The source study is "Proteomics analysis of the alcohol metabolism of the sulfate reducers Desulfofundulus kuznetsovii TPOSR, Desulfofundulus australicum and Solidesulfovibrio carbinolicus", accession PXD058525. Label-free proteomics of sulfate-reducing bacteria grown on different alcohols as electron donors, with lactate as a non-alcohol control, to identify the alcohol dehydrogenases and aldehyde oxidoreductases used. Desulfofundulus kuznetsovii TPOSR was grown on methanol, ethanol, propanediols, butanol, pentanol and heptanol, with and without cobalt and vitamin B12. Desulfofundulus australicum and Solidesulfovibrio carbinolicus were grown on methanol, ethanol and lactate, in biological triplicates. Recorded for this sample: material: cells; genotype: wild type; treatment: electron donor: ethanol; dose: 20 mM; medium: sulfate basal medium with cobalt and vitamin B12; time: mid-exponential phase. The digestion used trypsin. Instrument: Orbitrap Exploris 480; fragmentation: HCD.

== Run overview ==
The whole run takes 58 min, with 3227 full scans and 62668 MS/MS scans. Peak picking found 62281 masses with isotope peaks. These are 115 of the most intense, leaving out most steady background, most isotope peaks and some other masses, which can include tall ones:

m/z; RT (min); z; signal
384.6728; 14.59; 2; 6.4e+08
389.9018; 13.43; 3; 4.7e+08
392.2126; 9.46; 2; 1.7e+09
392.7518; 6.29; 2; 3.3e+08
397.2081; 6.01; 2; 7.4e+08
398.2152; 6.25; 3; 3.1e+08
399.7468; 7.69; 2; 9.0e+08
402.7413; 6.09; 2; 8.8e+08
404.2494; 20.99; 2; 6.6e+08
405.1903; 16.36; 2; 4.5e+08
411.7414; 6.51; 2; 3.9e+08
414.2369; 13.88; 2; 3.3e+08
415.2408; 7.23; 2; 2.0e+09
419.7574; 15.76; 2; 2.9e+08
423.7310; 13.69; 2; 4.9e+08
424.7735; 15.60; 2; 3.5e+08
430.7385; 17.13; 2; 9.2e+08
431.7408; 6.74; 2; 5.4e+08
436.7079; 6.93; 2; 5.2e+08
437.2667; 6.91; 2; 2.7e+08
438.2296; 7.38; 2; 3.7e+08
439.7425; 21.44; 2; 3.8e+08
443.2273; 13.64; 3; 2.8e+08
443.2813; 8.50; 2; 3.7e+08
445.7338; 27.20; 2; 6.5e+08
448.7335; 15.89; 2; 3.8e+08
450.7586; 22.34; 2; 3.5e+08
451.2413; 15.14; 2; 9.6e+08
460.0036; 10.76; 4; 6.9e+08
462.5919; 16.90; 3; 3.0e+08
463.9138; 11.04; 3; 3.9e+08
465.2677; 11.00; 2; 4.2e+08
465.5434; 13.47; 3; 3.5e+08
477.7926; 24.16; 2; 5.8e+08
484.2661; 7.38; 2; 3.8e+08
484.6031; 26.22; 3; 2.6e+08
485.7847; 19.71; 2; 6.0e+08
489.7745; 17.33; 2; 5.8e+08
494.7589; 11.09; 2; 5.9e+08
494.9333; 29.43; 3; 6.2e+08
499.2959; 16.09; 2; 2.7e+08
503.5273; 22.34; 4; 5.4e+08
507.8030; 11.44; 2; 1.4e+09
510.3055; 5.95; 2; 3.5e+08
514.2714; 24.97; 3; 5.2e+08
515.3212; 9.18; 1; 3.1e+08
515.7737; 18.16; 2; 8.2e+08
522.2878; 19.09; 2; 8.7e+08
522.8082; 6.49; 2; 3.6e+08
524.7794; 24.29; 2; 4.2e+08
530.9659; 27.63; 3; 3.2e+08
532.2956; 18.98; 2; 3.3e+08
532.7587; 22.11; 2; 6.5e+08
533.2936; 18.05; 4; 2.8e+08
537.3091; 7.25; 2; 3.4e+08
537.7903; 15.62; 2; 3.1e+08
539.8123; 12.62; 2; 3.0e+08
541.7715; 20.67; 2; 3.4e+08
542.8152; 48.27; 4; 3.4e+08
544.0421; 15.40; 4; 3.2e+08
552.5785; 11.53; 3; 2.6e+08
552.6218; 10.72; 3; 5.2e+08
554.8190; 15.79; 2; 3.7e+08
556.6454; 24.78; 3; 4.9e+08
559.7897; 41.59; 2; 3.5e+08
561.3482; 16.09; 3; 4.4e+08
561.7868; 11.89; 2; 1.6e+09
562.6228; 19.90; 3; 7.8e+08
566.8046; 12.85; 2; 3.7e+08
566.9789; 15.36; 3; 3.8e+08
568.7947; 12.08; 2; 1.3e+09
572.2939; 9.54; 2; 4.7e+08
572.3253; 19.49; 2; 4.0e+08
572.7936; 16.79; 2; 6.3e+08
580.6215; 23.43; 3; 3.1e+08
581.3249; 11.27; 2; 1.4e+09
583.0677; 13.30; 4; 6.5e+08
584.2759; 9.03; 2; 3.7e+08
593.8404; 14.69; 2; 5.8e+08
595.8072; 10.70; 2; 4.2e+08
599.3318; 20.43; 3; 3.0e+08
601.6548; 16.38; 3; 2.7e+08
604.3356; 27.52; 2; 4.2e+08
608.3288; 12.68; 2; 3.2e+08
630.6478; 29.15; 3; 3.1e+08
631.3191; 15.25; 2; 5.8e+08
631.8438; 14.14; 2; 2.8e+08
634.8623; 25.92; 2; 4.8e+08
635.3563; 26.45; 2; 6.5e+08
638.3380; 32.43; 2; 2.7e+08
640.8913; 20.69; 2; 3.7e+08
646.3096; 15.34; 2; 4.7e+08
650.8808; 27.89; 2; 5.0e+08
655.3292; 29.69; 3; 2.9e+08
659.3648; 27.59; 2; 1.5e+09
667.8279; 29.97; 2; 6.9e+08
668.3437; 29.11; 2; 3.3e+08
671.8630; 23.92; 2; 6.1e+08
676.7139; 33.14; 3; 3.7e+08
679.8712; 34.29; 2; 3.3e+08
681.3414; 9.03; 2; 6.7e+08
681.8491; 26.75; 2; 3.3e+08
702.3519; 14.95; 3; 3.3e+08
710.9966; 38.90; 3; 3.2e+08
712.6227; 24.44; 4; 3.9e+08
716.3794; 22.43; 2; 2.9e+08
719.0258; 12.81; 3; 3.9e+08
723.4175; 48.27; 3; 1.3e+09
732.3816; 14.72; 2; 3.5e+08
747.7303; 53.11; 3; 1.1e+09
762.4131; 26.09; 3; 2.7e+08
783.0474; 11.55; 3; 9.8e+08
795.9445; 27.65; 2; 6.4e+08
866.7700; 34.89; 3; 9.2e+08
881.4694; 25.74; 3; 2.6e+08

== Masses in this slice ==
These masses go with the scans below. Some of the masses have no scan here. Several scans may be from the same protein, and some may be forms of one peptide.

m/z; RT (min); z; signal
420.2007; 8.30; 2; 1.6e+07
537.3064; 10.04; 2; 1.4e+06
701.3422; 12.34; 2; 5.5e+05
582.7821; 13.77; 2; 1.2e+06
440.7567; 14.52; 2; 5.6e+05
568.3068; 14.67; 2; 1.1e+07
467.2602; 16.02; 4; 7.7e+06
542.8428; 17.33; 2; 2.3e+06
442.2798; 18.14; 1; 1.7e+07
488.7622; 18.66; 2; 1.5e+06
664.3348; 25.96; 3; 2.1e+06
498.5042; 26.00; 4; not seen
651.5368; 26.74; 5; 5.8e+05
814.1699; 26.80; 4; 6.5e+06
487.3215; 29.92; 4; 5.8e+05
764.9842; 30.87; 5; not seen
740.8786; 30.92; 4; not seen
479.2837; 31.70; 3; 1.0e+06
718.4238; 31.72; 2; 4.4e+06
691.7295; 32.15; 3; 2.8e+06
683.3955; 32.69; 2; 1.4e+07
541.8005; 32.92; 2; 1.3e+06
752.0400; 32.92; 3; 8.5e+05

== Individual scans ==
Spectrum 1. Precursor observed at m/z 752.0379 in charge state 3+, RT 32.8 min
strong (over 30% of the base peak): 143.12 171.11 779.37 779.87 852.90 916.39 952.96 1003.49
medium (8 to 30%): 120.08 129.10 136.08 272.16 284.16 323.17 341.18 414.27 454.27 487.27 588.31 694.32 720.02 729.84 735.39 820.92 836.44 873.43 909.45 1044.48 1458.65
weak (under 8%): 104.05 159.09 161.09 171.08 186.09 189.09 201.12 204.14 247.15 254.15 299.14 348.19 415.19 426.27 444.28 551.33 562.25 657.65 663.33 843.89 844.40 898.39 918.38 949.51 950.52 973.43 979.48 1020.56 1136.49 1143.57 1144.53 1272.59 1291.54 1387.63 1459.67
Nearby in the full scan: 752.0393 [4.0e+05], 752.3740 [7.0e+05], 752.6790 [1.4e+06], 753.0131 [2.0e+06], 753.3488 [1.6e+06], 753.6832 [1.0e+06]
Candidate: ANFDPNNQAYVALTFTPSGAR
Confidence in the match: probable, 90%
From: Protein translocase subunit SecD (secD, A0A4P6HNP5, Solidesulfovibrio carbinolicus)
Peak identities: 487.27: y5, 588.31: y6 +T, 735.39: y7 +F, 836.44: y8 +T, 949.51: y9 +L, 1020.56: y10 +A, 186.09: b2 +AN, 952.96: y18-NH3^2, 120.08: Imm-F, 136.08: Imm-Y, 950.52: y9 iso1

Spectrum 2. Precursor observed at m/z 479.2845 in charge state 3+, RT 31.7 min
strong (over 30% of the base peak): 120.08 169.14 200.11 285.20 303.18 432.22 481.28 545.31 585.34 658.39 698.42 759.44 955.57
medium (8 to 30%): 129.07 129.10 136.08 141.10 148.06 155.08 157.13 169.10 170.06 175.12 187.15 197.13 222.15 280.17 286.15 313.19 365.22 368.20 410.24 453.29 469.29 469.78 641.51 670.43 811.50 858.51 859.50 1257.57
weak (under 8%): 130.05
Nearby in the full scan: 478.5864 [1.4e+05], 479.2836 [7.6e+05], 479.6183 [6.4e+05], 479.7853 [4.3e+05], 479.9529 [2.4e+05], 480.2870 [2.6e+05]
Candidate: AGALPAPVTILEQR
Confidence in the match: secure, 99%
From: Protein translocase subunit SecD (secD, A0A4P6HNP5, Solidesulfovibrio carbinolicus)
Peak identities: 175.12: y1 +R, 303.18: y2 +Q, 432.22: y3 +E, 545.31: y4 +L, 658.39: y5 +I, 759.44: y6 +T, 858.51: y7 +V, 955.57: y8 +P, 129.07: b2 +AG, 200.11: b3 +A, 313.19: b4 +L, 410.24: b5 +P, 481.28: b6 +A, 286.15: y2-NH3, 469.29: y8-H2O^2, 285.20: a4, 453.29: a6, 141.10: int. PA-CO, 169.10: int. PA, 169.14: int. PV-CO, 197.13: int. PV, 365.22: int. PAPV

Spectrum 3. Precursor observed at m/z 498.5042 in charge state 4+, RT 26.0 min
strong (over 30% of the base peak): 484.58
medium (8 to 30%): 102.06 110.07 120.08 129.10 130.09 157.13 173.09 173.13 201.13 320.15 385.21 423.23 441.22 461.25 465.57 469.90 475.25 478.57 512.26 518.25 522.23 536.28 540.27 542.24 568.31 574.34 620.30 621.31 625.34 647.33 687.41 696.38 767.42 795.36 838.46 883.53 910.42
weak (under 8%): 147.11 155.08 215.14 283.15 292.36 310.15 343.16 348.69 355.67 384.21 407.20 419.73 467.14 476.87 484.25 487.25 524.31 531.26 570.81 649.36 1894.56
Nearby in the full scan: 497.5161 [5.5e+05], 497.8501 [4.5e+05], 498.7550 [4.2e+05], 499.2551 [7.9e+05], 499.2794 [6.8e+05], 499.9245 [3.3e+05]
Candidate: TAHLEFKVVDETVDMEK
Confidence in the match: probable, 90%
From: Protein translocase subunit SecD (secD, A0A4P6HNP5, Solidesulfovibrio carbinolicus)
Peak identities: 147.11: y1 +K, 407.20: y3 +ME, 522.23: y4 +D, 621.31: y5 +V, 173.09: b2 +TA, 310.15: b3 +H, 423.23: b4 +L, 570.81: b10^2, 129.10: y1-H2O, 130.09: y1-NH3, 155.08: b2-H2O, 102.06: Imm-E, 110.07: Imm-H, 120.08: Imm-F
Looks chimeric with: FGHAEPAEALEAAALAHER (4+, m/z 498.25): 441.22: y3, 512.26: y4, 542.24: b5, 696.38: y6, 767.42: y7, 838.46: y8

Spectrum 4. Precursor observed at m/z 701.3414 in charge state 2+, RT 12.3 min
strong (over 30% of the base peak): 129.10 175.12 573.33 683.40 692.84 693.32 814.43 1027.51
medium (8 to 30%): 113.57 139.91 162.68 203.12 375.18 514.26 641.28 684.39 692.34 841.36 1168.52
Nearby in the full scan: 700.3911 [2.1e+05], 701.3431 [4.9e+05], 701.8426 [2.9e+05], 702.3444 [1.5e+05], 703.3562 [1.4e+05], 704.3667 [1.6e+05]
Candidate: SMRHEAETWVR
Confidence in the match: favoured, 70%
Could also be: something else (outside chance, 30%)
From: tRNA 2-thiocytidine biosynthesis protein TtcA (C3Y92_11485, A0A4P6HRA6, Solidesulfovibrio carbinolicus), if the peptide is right
Peak identities: 175.12: y1 +R, 1027.51: y8, 514.26: y8^2, 375.18: b3 +SMR, 641.28: b5 +HE, 841.36: b7 +AE, 692.34: p-H2O^2, 692.84: p-NH3^2

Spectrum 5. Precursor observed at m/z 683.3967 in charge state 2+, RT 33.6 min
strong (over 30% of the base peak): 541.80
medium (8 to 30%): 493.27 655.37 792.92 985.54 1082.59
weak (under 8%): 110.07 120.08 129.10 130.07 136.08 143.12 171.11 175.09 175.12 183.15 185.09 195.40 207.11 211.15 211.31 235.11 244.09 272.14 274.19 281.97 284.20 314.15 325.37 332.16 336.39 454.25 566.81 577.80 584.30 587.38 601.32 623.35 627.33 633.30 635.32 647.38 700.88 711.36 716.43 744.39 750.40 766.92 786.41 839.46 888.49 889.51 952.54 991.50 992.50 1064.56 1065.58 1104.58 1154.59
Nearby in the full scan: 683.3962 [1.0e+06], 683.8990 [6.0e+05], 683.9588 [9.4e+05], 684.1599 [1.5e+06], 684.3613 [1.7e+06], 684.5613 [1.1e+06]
Candidate: GILPPGDELSVLR
Confidence in the match: secure, 99%
From: Protein translocase subunit SecD (secD, A0A4P6HNP5, Solidesulfovibrio carbinolicus)
Peak identities: 175.12: y1 +R, 716.43: y6, 888.49: y8 +GD, 985.54: y9 +P, 493.27: y9^2, 1082.59: y10 +P, 541.80: y10^2, 171.11: b2 +GI, 284.20: b3 +L, 143.12: a2, 183.15: int. LP-CO, 211.15: int. LP

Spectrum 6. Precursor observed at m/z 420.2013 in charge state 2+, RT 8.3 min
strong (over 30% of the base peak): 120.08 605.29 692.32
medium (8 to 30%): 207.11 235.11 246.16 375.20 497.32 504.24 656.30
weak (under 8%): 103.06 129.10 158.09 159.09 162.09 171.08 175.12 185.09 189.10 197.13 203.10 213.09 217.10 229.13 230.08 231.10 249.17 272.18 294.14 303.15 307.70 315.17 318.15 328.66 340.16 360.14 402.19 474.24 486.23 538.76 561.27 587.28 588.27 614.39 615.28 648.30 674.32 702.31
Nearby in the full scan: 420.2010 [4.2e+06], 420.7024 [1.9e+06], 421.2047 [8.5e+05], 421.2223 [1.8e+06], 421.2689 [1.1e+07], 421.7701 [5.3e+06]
Candidate: FSTEEAR
Confidence in the match: secure, 99%
From: Protein translocase subunit SecD (secD, A0A4P6HNP5, Solidesulfovibrio carbinolicus)
Peak identities: 175.12: y1 +R, 246.16: y2 +A, 375.20: y3 +E, 504.24: y4 +E, 605.29: y5 +T, 303.15: y5^2, 692.32: y6 +S, 235.11: b2 +FS, 158.09: y1-NH3, 229.13: y2-NH3, 486.23: y4-H2O, 587.28: y5-H2O, 294.14: y5-H2O^2, 674.32: y6-H2O, 217.10: b2-H2O, 318.15: b3-H2O, 207.11: a2, 203.10: int. TE-CO, 213.09: int. TE-H2O, 231.10: int. TE, 360.14: int. TEE, 120.08: Imm-F

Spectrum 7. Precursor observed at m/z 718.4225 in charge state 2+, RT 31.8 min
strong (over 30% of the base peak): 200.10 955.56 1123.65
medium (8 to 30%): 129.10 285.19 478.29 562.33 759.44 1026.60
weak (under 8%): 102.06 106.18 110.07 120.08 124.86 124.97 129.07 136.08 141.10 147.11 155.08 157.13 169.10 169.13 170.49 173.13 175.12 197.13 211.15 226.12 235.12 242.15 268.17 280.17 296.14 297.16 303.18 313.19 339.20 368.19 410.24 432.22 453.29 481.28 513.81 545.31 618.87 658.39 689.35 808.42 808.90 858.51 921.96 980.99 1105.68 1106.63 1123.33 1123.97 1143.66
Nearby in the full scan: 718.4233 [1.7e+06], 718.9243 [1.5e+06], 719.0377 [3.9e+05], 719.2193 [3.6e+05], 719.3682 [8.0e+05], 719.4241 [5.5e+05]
The same neutral mass as scan 2, at another charge and at about the same time. Shared peaks include that scan's y1, y2, y3, y4, y5, y6, y7 and y8.
Candidate: AGALPAPVTILEQR
Confidence in the match: secure, 99%
From: Protein translocase subunit SecD (secD, A0A4P6HNP5, Solidesulfovibrio carbinolicus)
Peak identities: 175.12: y1 +R, 303.18: y2 +Q, 432.22: y3 +E, 545.31: y4 +L, 658.39: y5 +I, 759.44: y6 +T, 858.51: y7 +V, 955.56: y8 +P, 478.29: y8^2, 1026.60: y9 +A, 513.81: y9^2, 1123.65: y10 +P, 562.33: y10^2, 618.87: y11^2 +L, 129.07: b2 +AG, 200.10: b3 +A, 313.19: b4 +L, 410.24: b5 +P, 481.28: b6 +A, 1106.63: y10-NH3, 285.19: a4, 141.10: int. PA-CO, 169.10: int. PA, 169.13: int. PV-CO, 197.13: int. PV, 211.15: int. LP, 242.15: int. GAL, 268.17: int. APV, 339.20: int. GALP, 102.06: Imm-E

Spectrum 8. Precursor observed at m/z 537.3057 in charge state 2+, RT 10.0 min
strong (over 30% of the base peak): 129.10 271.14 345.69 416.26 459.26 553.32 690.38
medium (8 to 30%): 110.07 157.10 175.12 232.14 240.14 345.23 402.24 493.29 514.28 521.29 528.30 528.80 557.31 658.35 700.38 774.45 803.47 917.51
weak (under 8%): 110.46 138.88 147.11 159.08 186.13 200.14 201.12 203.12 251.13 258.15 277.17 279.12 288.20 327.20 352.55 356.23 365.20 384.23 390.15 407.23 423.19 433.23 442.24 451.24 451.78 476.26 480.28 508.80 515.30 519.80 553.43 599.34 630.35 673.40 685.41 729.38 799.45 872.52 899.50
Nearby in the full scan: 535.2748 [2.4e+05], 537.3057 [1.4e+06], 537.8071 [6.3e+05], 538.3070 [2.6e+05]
Candidate: GVNLHHALGR
Confidence in the match: secure, 99%
From: tRNA 2-thiocytidine biosynthesis protein TtcA (C3Y92_11485, A0A4P6HRA6, Solidesulfovibrio carbinolicus)
Peak identities: 175.12: y1 +R, 232.14: y2 +G, 345.23: y3 +L, 416.26: y4 +A, 553.32: y5 +H, 277.17: y5^2, 690.38: y6 +H, 345.69: y6^2, 803.47: y7 +L, 402.24: y7^2, 917.51: y8 +N, 459.26: y8^2, 508.80: y9^2 +V, 157.10: b2 +GV, 271.14: b3 +N, 384.23: b4 +L, 521.29: b5 +H, 658.35: b6 +H, 729.38: b7 +A, 365.20: b7^2, 899.50: b9 +LG, 129.10: a2, 356.23: a4, 493.29: a5, 630.35: a6, 528.30: p-H2O^2, 528.80: p-NH3^2, 327.20: int. VNL, 110.07: Imm-H

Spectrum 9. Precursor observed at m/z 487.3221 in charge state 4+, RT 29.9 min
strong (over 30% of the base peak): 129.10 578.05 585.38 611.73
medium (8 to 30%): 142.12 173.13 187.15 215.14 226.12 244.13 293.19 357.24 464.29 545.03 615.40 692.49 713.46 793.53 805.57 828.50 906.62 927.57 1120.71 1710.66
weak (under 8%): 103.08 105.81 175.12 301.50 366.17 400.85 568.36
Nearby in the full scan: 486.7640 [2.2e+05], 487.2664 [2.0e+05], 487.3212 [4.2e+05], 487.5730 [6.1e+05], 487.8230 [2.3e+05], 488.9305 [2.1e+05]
Candidate: LTVIRPLLLVDKPTIVR
Confidence in the match: secure, 99%
From: tRNA 2-thiocytidine biosynthesis protein TtcA (C3Y92_11485, A0A4P6HRA6, Solidesulfovibrio carbinolicus)
Peak identities: 175.12: y1 +R, 585.38: y5, 293.19: y5^2, 357.24: y6^2 +K, 828.50: y7 +D, 927.57: y8 +V, 464.29: y8^2, 545.03: y14^3, 578.05: y15^3 +V, 611.73: y16^3 +T, 215.14: b2 +LT, 793.53: b7, 906.62: b8 +L, 187.15: a2, 244.13: int. DK

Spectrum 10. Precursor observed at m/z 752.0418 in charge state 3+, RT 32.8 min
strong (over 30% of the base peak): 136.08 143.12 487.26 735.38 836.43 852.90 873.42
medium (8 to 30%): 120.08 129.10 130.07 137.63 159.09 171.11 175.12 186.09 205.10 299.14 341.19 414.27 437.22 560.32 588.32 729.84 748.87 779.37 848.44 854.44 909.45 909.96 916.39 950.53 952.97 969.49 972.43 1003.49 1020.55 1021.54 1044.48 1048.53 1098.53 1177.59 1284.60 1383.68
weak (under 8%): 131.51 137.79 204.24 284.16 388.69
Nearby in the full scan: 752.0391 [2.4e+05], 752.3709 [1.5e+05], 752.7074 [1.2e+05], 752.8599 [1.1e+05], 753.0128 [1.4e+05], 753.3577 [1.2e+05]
The same precursor as scan 1 and at about the same time. Recurring here: that scan's b2, y5, y6, y7, y8 and y10.
Candidate: ANFDPNNQAYVALTFTPSGAR
Confidence in the match: probable, 90%
From: Protein translocase subunit SecD (secD, A0A4P6HNP5, Solidesulfovibrio carbinolicus)
Peak identities: 175.12: y1 +R, 487.26: y5, 588.32: y6 +T, 735.38: y7 +F, 836.43: y8 +T, 1020.55: y10 +AL, 560.32: y11^2 +V, 186.09: b2 +AN, 972.43: b9, 952.97: y18-NH3^2, 120.08: Imm-F, 136.08: Imm-Y

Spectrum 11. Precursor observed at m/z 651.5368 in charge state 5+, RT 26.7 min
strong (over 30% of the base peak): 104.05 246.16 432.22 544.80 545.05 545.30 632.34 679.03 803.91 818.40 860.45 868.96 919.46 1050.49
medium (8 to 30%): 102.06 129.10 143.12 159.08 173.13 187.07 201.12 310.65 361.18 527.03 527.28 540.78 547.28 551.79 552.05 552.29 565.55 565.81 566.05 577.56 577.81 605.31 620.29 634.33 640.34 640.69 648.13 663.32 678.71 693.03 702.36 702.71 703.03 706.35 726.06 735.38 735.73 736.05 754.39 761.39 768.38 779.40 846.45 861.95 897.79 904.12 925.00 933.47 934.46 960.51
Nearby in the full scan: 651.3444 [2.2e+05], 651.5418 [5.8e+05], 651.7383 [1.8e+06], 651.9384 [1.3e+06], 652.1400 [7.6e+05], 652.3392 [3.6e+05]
Candidate: HRNPDGSYLERPIALKADAVMTGESIADAR
Confidence in the match: secure, 99%
From: Protein translocase subunit SecD (secD, A0A4P6HNP5, Solidesulfovibrio carbinolicus)
Peak identities: 246.16: y2 +AR, 361.18: y3 +D, 432.22: y4 +A, 545.30: y5 +I, 632.34: y6 +S, 761.39: y7 +E, 818.40: y8 +G, 919.46: y9 +T, 1050.49: y10 +M, 620.29: b5, 310.65: b5^2, 663.32: b11^2, 768.38: b13^2 +PI, 803.91: b14^2 +A, 860.45: b15^2 +L, 640.34: b17^3 +KA, 702.36: b19^3 +DA, 648.13: p-NH3^5, 159.08: int. TG, 173.13: int. SI-CO, 187.07: int. AD, 201.12: int. SI, 102.06: Imm-E, 104.05: Imm-M

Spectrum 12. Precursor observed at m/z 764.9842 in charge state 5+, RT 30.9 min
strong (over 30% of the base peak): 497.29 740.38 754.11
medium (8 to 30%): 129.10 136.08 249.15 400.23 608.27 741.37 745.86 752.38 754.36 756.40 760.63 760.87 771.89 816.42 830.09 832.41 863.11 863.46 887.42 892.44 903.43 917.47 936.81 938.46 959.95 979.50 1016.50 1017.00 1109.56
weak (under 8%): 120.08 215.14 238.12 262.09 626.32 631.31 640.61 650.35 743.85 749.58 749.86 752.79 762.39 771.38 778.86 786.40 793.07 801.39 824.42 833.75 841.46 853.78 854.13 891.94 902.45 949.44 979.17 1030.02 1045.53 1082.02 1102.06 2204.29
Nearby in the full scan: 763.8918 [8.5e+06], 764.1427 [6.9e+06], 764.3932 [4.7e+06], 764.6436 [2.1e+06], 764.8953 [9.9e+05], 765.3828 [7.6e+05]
Candidate: none found

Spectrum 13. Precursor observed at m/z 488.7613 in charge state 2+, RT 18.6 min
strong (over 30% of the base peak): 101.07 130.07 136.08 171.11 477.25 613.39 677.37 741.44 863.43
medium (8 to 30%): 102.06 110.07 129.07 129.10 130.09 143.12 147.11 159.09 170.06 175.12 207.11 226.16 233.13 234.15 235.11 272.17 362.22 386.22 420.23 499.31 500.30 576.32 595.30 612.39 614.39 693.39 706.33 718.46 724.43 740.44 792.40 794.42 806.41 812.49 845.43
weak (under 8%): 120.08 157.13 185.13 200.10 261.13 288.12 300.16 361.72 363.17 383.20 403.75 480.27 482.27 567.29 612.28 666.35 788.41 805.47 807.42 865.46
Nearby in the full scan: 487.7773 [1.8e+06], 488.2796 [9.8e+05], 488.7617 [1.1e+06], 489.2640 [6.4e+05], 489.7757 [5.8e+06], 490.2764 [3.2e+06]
Candidate: LGETVGWSK
Confidence in the match: secure, 99%
From: NAD(P)/FAD-dependent oxidoreductase (C3Y92_04505, A0A4P6HHE8, Solidesulfovibrio carbinolicus)
Peak identities: 147.11: y1 +K, 234.15: y2 +S, 420.23: y3 +W, 477.25: y4 +G, 576.32: y5 +V, 677.37: y6 +T, 806.41: y7 +E, 863.43: y8 +G, 171.11: b2 +LG, 300.16: b3 +E, 129.10: y1-H2O, 130.09: y1-NH3, 788.41: y7-H2O, 845.43: y8-H2O, 383.20: b4-H2O, 482.27: b5-H2O, 143.12: a2, 288.12: int. GET, 102.06: Imm-E, 159.09: Imm-W
Looks chimeric with: YAQLLNPR (2+, m/z 487.78): 175.12: y1, 235.11: b2, 272.17: y2, 363.17: b3, 386.22: y3, 499.31: y4, 612.39: y5, 740.44: y6

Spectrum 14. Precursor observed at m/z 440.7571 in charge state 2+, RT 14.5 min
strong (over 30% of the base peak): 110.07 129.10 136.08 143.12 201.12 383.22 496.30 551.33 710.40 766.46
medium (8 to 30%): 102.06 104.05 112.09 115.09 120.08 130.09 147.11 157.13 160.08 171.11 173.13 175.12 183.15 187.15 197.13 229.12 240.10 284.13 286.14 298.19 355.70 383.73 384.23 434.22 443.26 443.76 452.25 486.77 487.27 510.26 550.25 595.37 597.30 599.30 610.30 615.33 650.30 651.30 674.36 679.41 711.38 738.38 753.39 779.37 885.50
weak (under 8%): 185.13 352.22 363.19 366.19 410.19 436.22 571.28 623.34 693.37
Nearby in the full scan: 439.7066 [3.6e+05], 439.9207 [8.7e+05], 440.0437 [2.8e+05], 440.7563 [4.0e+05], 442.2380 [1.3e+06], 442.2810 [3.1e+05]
Candidate: GIDVLHAR
Confidence in the match: secure, 99%
From: NAD(P)/FAD-dependent oxidoreductase (C3Y92_04505, A0A4P6HHE8, Solidesulfovibrio carbinolicus)
Peak identities: 175.12: y1 +R, 383.22: y3 +HA, 496.30: y4 +L, 595.37: y5 +V, 298.19: y5^2, 710.40: y6 +D, 355.70: y6^2, 171.11: b2 +GI, 286.14: b3 +D, 366.19: y3-NH3, 693.37: y6-NH3, 143.12: a2, 110.07: Imm-H, 112.09: Imm-R-NH3

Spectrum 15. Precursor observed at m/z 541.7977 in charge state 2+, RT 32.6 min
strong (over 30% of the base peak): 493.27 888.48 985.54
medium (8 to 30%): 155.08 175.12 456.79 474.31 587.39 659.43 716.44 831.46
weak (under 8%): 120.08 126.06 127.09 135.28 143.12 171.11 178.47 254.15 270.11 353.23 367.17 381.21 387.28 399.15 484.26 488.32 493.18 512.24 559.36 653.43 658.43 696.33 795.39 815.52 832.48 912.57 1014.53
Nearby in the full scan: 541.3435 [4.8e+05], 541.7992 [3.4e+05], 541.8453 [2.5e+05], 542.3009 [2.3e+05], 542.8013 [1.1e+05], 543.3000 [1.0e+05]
Compared with scan 5, the neutral mass is about 283.20 Da lighter. Shared peaks include scan 5's y1, y6, y8, y9 and y9^2.
Candidate: PPGDELSVLR
Confidence in the match: secure, 99%
From: Protein translocase subunit SecD (secD, A0A4P6HNP5, Solidesulfovibrio carbinolicus)
Peak identities: 175.12: y1 +R, 387.28: y3 +VL, 474.31: y4 +S, 587.39: y5 +L, 716.44: y6 +E, 831.46: y7 +D, 888.48: y8 +G, 985.54: y9 +P, 493.27: y9^2, 367.17: b4, 696.33: b7 +ELS, 795.39: b8 +V, 484.26: y9-H2O^2, 127.09: int. PG-CO, 155.08: int. PG, 270.11: int. PGD, 399.15: int. PGDE, 512.24: int. PGDEL

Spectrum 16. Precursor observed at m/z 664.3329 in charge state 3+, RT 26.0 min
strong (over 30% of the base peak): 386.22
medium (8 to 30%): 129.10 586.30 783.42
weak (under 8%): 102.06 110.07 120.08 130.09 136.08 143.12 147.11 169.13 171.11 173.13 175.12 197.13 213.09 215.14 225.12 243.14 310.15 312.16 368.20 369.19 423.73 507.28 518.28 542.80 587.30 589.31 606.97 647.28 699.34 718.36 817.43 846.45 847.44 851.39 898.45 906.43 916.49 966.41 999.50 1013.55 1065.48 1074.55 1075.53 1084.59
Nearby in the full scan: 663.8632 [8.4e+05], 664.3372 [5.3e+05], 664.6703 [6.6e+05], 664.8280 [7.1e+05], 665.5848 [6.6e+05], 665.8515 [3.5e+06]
Candidate: TAHLEFKVVDETVDMEK
Confidence in the match: probable, 90%
From: Protein translocase subunit SecD (secD, A0A4P6HNP5, Solidesulfovibrio carbinolicus)
Peak identities: 147.11: y1 +K, 851.39: y7, 966.41: y8 +D, 1065.48: y9 +V, 606.97: y15^3, 310.15: b3 +TAH, 699.34: b6 +LEF, 129.10: y1-H2O, 130.09: y1-NH3, 102.06: Imm-E, 110.07: Imm-H, 120.08: Imm-F
Looks chimeric with: ELAPVVEAGWQK (2+, m/z 663.86): 243.14: b2, 518.28: y4, 589.31: y5, 718.36: y6, 817.43: y7, 916.49: y8, 1013.55: y9, 1084.59: y10

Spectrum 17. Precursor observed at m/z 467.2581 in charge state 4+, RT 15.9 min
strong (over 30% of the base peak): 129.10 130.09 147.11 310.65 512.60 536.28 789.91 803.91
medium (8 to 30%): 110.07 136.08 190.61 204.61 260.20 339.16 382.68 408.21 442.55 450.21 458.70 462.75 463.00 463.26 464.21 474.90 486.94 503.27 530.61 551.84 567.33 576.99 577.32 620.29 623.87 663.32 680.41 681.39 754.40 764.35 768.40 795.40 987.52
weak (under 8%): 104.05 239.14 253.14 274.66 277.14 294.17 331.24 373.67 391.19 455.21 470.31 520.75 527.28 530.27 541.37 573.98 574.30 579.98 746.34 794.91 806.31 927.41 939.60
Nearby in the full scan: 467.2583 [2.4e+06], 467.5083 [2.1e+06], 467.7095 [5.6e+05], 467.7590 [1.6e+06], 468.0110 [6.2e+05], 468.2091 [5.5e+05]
Against scan 11, this peptide measures about 1387.64 Da lighter. Recurring here: that scan's b5, b5^2, b11^2, b13^2 and b14^2.
Candidate: HRNPDGSYLERPIALK
Confidence in the match: secure, 99%
From: Protein translocase subunit SecD (secD, A0A4P6HNP5, Solidesulfovibrio carbinolicus)
Peak identities: 147.11: y1 +K, 260.20: y2 +L, 331.24: y3 +A, 541.37: y5 +PI, 939.60: y8 +LER, 470.31: y8^2, 551.84: y9^2 +Y, 623.87: y11^2 +GS, 681.39: y12^2 +D, 486.94: y13^3 +P, 576.99: y15^3 +RN, 294.17: b2 +HR, 408.21: b3 +N, 204.61: b3^2, 253.14: b4^2 +P, 620.29: b5 +D, 310.65: b5^2, 339.16: b6^2 +G, 764.35: b7 +S, 382.68: b7^2, 927.41: b8 +Y, 464.21: b8^2, 520.75: b9^2 +L, 663.32: b11^2 +ER, 442.55: b11^3, 474.90: b12^3 +P, 768.40: b13^2 +I, 512.60: b13^3, 803.91: b14^2 +A, 536.28: b14^3, 129.10: y1-H2O, 130.09: y1-NH3, 277.14: b2-NH3, 391.19: b3-NH3, 746.34: b7-H2O, 373.67: b7-H2O^2, 455.21: b8-H2O^2, 794.91: b14-H2O^2, 795.40: b14-NH3^2, 462.75: p-H2O^4, 463.00: p-NH3^4, 110.07: Imm-H, 136.08: Imm-Y, 463.26: p-NH3^4 iso1, 577.32: y15^3 iso1

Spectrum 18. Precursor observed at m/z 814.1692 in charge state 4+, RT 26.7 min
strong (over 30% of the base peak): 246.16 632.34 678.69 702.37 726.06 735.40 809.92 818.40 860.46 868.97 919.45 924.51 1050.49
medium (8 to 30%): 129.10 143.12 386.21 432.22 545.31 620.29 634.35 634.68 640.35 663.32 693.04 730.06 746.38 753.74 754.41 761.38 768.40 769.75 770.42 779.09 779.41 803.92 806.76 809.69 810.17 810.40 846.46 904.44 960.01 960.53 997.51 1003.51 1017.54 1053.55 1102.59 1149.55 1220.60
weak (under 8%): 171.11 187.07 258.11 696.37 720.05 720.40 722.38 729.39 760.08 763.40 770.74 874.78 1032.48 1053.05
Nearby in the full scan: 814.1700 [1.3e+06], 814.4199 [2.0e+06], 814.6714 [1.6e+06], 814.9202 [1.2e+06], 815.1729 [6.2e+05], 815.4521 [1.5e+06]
Same neutral mass as scan 11, in a different charge state and at about the same time. The peaks in common include that scan's y2, y4, y5, y6, y7, y8, y9 and y10.
Candidate: HRNPDGSYLERPIALKADAVMTGESIADAR
Confidence in the match: secure, 99%
From: Protein translocase subunit SecD (secD, A0A4P6HNP5, Solidesulfovibrio carbinolicus)
Peak identities: 246.16: y2 +AR, 432.22: y4 +AD, 545.31: y5 +I, 632.34: y6 +S, 761.38: y7 +E, 818.40: y8 +G, 919.45: y9 +T, 1050.49: y10 +M, 1149.55: y11 +V, 1220.60: y12 +A, 620.29: b5, 663.32: b11^2, 768.40: b13^2 +PI, 803.92: b14^2 +A, 860.46: b15^2 +L, 924.51: b16^2 +K, 960.01: b17^2 +A, 640.35: b17^3, 1017.54: b18^2 +D, 678.69: b18^3, 1053.05: b19^2 +A, 702.37: b19^3, 1102.59: b20^2 +V, 735.40: b20^3, 874.78: b24^3, 1003.51: b28^3, 1032.48: y10-H2O, 809.92: p-NH3^4, 143.12: int. AV-CO, 171.11: int. AV, 187.07: int. AD, 258.11: int. ADA, 386.21: int. KADA, 810.17: p-NH3^4 iso1, 1053.55: b19^2 iso1

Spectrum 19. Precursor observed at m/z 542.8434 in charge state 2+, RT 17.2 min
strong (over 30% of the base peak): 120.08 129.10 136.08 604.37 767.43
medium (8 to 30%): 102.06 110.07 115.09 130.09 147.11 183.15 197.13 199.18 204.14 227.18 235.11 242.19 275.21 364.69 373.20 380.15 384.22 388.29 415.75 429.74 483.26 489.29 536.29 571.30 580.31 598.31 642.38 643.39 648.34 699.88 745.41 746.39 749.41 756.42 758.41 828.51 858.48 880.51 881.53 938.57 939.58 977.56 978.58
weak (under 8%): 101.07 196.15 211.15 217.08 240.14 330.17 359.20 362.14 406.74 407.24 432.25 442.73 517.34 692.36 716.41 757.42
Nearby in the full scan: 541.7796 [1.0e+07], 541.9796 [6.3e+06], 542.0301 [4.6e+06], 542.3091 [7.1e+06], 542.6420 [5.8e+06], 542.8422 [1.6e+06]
Candidate: KQLAIVLDGK
Confidence in the match: probable, 90%
From: Protein translocase subunit SecD (secD, A0A4P6HNP5, Solidesulfovibrio carbinolicus)
Peak identities: 147.11: y1 +K, 204.14: y2 +G, 432.25: y4 +LD, 828.51: y8, 881.53: b8, 938.57: b9 +G, 129.10: y1-H2O, 130.09: y1-NH3, 240.14: b2-NH3, 101.07: Imm-Q

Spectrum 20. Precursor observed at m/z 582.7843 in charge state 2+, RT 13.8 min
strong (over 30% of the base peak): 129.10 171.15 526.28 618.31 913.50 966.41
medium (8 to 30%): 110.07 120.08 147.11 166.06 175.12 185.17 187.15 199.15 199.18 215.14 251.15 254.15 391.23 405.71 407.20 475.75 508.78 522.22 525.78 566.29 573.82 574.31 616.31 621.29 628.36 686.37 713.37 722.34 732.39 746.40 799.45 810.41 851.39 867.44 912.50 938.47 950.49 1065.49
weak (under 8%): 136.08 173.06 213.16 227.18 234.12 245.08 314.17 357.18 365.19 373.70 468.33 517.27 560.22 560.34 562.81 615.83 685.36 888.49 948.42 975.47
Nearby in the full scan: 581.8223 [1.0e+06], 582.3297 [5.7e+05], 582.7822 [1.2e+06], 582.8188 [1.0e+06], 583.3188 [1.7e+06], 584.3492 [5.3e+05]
Against scan 16, the neutral mass is about 826.42 Da lighter. The peaks in common include scan 16's y1, y7, y8 and y9.
Candidate: VVDETVDMEK
Confidence in the match: probable, 90%
From: Protein translocase subunit SecD (secD, A0A4P6HNP5, Solidesulfovibrio carbinolicus)
Peak identities: 147.11: y1 +K, 407.20: y3 +ME, 522.22: y4 +D, 621.29: y5 +V, 722.34: y6 +T, 851.39: y7 +E, 966.41: y8 +D, 1065.49: y9 +V, 199.15: b2 +VV, 314.17: b3 +D, 129.10: y1-H2O, 948.42: y8-H2O, 171.15: a2

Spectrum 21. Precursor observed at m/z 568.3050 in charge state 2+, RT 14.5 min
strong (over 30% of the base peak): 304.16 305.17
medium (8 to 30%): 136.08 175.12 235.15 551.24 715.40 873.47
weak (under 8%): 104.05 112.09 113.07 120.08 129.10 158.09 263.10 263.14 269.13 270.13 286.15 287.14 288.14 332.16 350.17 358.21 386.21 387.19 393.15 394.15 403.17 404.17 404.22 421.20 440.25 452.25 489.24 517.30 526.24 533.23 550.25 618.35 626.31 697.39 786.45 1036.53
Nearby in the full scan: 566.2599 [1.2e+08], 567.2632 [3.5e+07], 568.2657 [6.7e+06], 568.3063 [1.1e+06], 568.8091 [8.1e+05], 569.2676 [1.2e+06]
Candidate: VYSAPTIQEK
Confidence in the match: secure, 99%
From: Protein translocase subunit SecD (secD, A0A4P6HNP5, Solidesulfovibrio carbinolicus)
Peak identities: 404.22: y3 +QEK, 517.30: y4 +I, 618.35: y5 +T, 715.40: y6 +P, 358.21: y6^2, 786.45: y7 +A, 873.47: y8 +S, 1036.53: y9 +Y, 263.14: b2 +VY, 350.17: b3 +S, 129.10: y1-H2O, 386.21: y3-H2O, 387.19: y3-NH3, 697.39: y6-H2O, 332.16: b3-H2O, 235.15: a2, 440.25: int. PTIQ, 136.08: Imm-Y

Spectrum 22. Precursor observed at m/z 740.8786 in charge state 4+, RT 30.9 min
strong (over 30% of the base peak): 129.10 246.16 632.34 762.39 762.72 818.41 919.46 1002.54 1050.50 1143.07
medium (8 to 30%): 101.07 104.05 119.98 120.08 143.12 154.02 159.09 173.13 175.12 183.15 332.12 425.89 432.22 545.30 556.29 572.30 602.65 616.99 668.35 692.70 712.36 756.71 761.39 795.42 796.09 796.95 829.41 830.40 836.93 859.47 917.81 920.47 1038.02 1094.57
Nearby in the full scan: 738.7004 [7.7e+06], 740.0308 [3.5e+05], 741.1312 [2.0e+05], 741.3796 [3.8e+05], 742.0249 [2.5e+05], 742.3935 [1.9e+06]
Relative to scan 11, this peptide measures about 293.16 Da lighter. Shared peaks include scan 11's y2, y4, y5, y6, y7, y8, y9 and y10.
Candidate: NPDGSYLERPIALKADAVMTGESIADAR
Confidence in the match: probable, 90%
From: Protein translocase subunit SecD (secD, A0A4P6HNP5, Solidesulfovibrio carbinolicus)
Peak identities: 175.12: y1 +R, 246.16: y2 +A, 432.22: y4 +AD, 545.30: y5 +I, 632.34: y6 +S, 761.39: y7 +E, 818.41: y8 +G, 919.46: y9 +T, 1050.50: y10 +M, 104.05: Imm-M

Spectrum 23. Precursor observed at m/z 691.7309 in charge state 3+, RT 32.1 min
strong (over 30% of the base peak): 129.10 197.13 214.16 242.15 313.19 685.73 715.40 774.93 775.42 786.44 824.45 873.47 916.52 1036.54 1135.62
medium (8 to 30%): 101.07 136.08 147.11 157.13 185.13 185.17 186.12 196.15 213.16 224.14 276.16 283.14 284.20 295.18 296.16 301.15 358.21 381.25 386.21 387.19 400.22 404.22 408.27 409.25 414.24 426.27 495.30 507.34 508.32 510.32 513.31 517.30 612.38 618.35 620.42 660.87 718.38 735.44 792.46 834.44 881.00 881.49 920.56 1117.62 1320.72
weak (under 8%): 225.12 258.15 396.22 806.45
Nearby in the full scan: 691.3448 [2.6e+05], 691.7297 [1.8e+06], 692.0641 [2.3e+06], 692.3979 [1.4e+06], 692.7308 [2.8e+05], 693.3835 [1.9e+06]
Against scan 21, this peptide measures about 937.58 Da heavier. Recurring here: scan 21's y3, y4, y5, y6, y6^2, y7, y8 and y9.
Candidate: QLAIVLDGKVYSAPTIQEK
Confidence in the match: secure, 99%
From: Protein translocase subunit SecD (secD, A0A4P6HNP5, Solidesulfovibrio carbinolicus)
Peak identities: 147.11: y1 +K, 276.16: y2 +E, 404.22: y3 +Q, 517.30: y4 +I, 618.35: y5 +T, 715.40: y6 +P, 358.21: y6^2, 786.44: y7 +A, 873.47: y8 +S, 1036.54: y9 +Y, 1135.62: y10 +V, 1320.72: y12 +GK, 660.87: y12^2, 718.38: y13^2 +D, 774.93: y14^2 +L, 824.45: y15^2 +V, 881.00: y16^2 +I, 916.52: y17^2 +A, 242.15: b2 +QL, 313.19: b3 +A, 426.27: b4 +I, 129.10: y1-H2O, 258.15: y2-H2O, 386.21: y3-H2O, 387.19: y3-NH3, 224.14: b2-H2O, 225.12: b2-NH3, 295.18: b3-H2O, 296.16: b3-NH3, 408.27: b4-H2O, 409.25: b4-NH3, 507.34: b5-H2O, 508.32: b5-NH3, 620.42: b6-H2O, 735.44: b7-H2O, 792.46: b8-H2O, 920.56: b9-H2O, 510.32: b10-H2O^2, 101.07: a1, 214.16: a2, 685.73: p-H2O^3, 157.13: int. LA-CO, 185.13: int. LA, 185.17: int. IV-CO, 186.12: int. GK, 213.16: int. IV, 284.20: int. AIV, 301.15: int. DGK, 400.22: int. DGKV, 414.24: int. LDGK, 136.08: Imm-Y, 775.42: y14^2 iso1

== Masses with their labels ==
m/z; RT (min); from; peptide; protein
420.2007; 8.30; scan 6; FSTEEAR; secD
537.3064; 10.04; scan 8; GVNLHHALGR; tRNA 2-thiocytidine biosynthesis protein TtcA (A0A4P6HRA6)
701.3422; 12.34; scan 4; SMRHEAETWVR (uncertain); tRNA 2-thiocytidine biosynthesis protein TtcA (A0A4P6HRA6), if the peptide is right
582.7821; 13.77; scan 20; VVDETVDMEK; secD
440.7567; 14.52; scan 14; GIDVLHAR; NAD(P)/FAD-dependent oxidoreductase (A0A4P6HHE8)
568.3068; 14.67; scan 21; VYSAPTIQEK; secD
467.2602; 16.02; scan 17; HRNPDGSYLERPIALK; secD
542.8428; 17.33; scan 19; KQLAIVLDGK; secD
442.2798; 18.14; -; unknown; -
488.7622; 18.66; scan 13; LGETVGWSK; NAD(P)/FAD-dependent oxidoreductase (A0A4P6HHE8)
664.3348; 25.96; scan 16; TAHLEFKVVDETVDMEK; secD
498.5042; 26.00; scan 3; TAHLEFKVVDETVDMEK; secD
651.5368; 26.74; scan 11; HRNPDGSYLERPIALKADAVMTGESIADAR; secD
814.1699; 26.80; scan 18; HRNPDGSYLERPIALKADAVMTGESIADAR; secD
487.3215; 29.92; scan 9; LTVIRPLLLVDKPTIVR; tRNA 2-thiocytidine biosynthesis protein TtcA (A0A4P6HRA6)
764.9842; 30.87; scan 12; unknown; -
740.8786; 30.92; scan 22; NPDGSYLERPIALKADAVMTGESIADAR; secD
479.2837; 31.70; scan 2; AGALPAPVTILEQR; secD
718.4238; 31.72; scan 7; AGALPAPVTILEQR; secD
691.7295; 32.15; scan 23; QLAIVLDGKVYSAPTIQEK; secD
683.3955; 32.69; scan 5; GILPPGDELSVLR; secD
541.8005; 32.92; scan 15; PPGDELSVLR; secD
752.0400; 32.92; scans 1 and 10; ANFDPNNQAYVALTFTPSGAR; secD

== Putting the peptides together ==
- Scans 1, 2, 3, 5, 6, 7, 10, 11, 15, 16, 17, 18, 19, 20, 21, 22 and 23: 13 peptides of Protein translocase subunit SecD (secD, A0A4P6HNP5, Solidesulfovibrio carbinolicus). These scans cover residues 205-221, 225-288, 300-319, 331-337 and 345-358 of its 534 residues.
- Scans 8 and 9: 2 peptides of tRNA 2-thiocytidine biosynthesis protein TtcA (C3Y92_11485, A0A4P6HRA6, Solidesulfovibrio carbinolicus). These scans cover residues 180-196 and 236-245 of its 266 residues. Scan 4 may belong here too.
- Scans 13 and 14: 2 peptides of NAD(P)/FAD-dependent oxidoreductase (C3Y92_04505, A0A4P6HHE8, Solidesulfovibrio carbinolicus). These scans cover residues 106-113 and 378-386 of its 444 residues.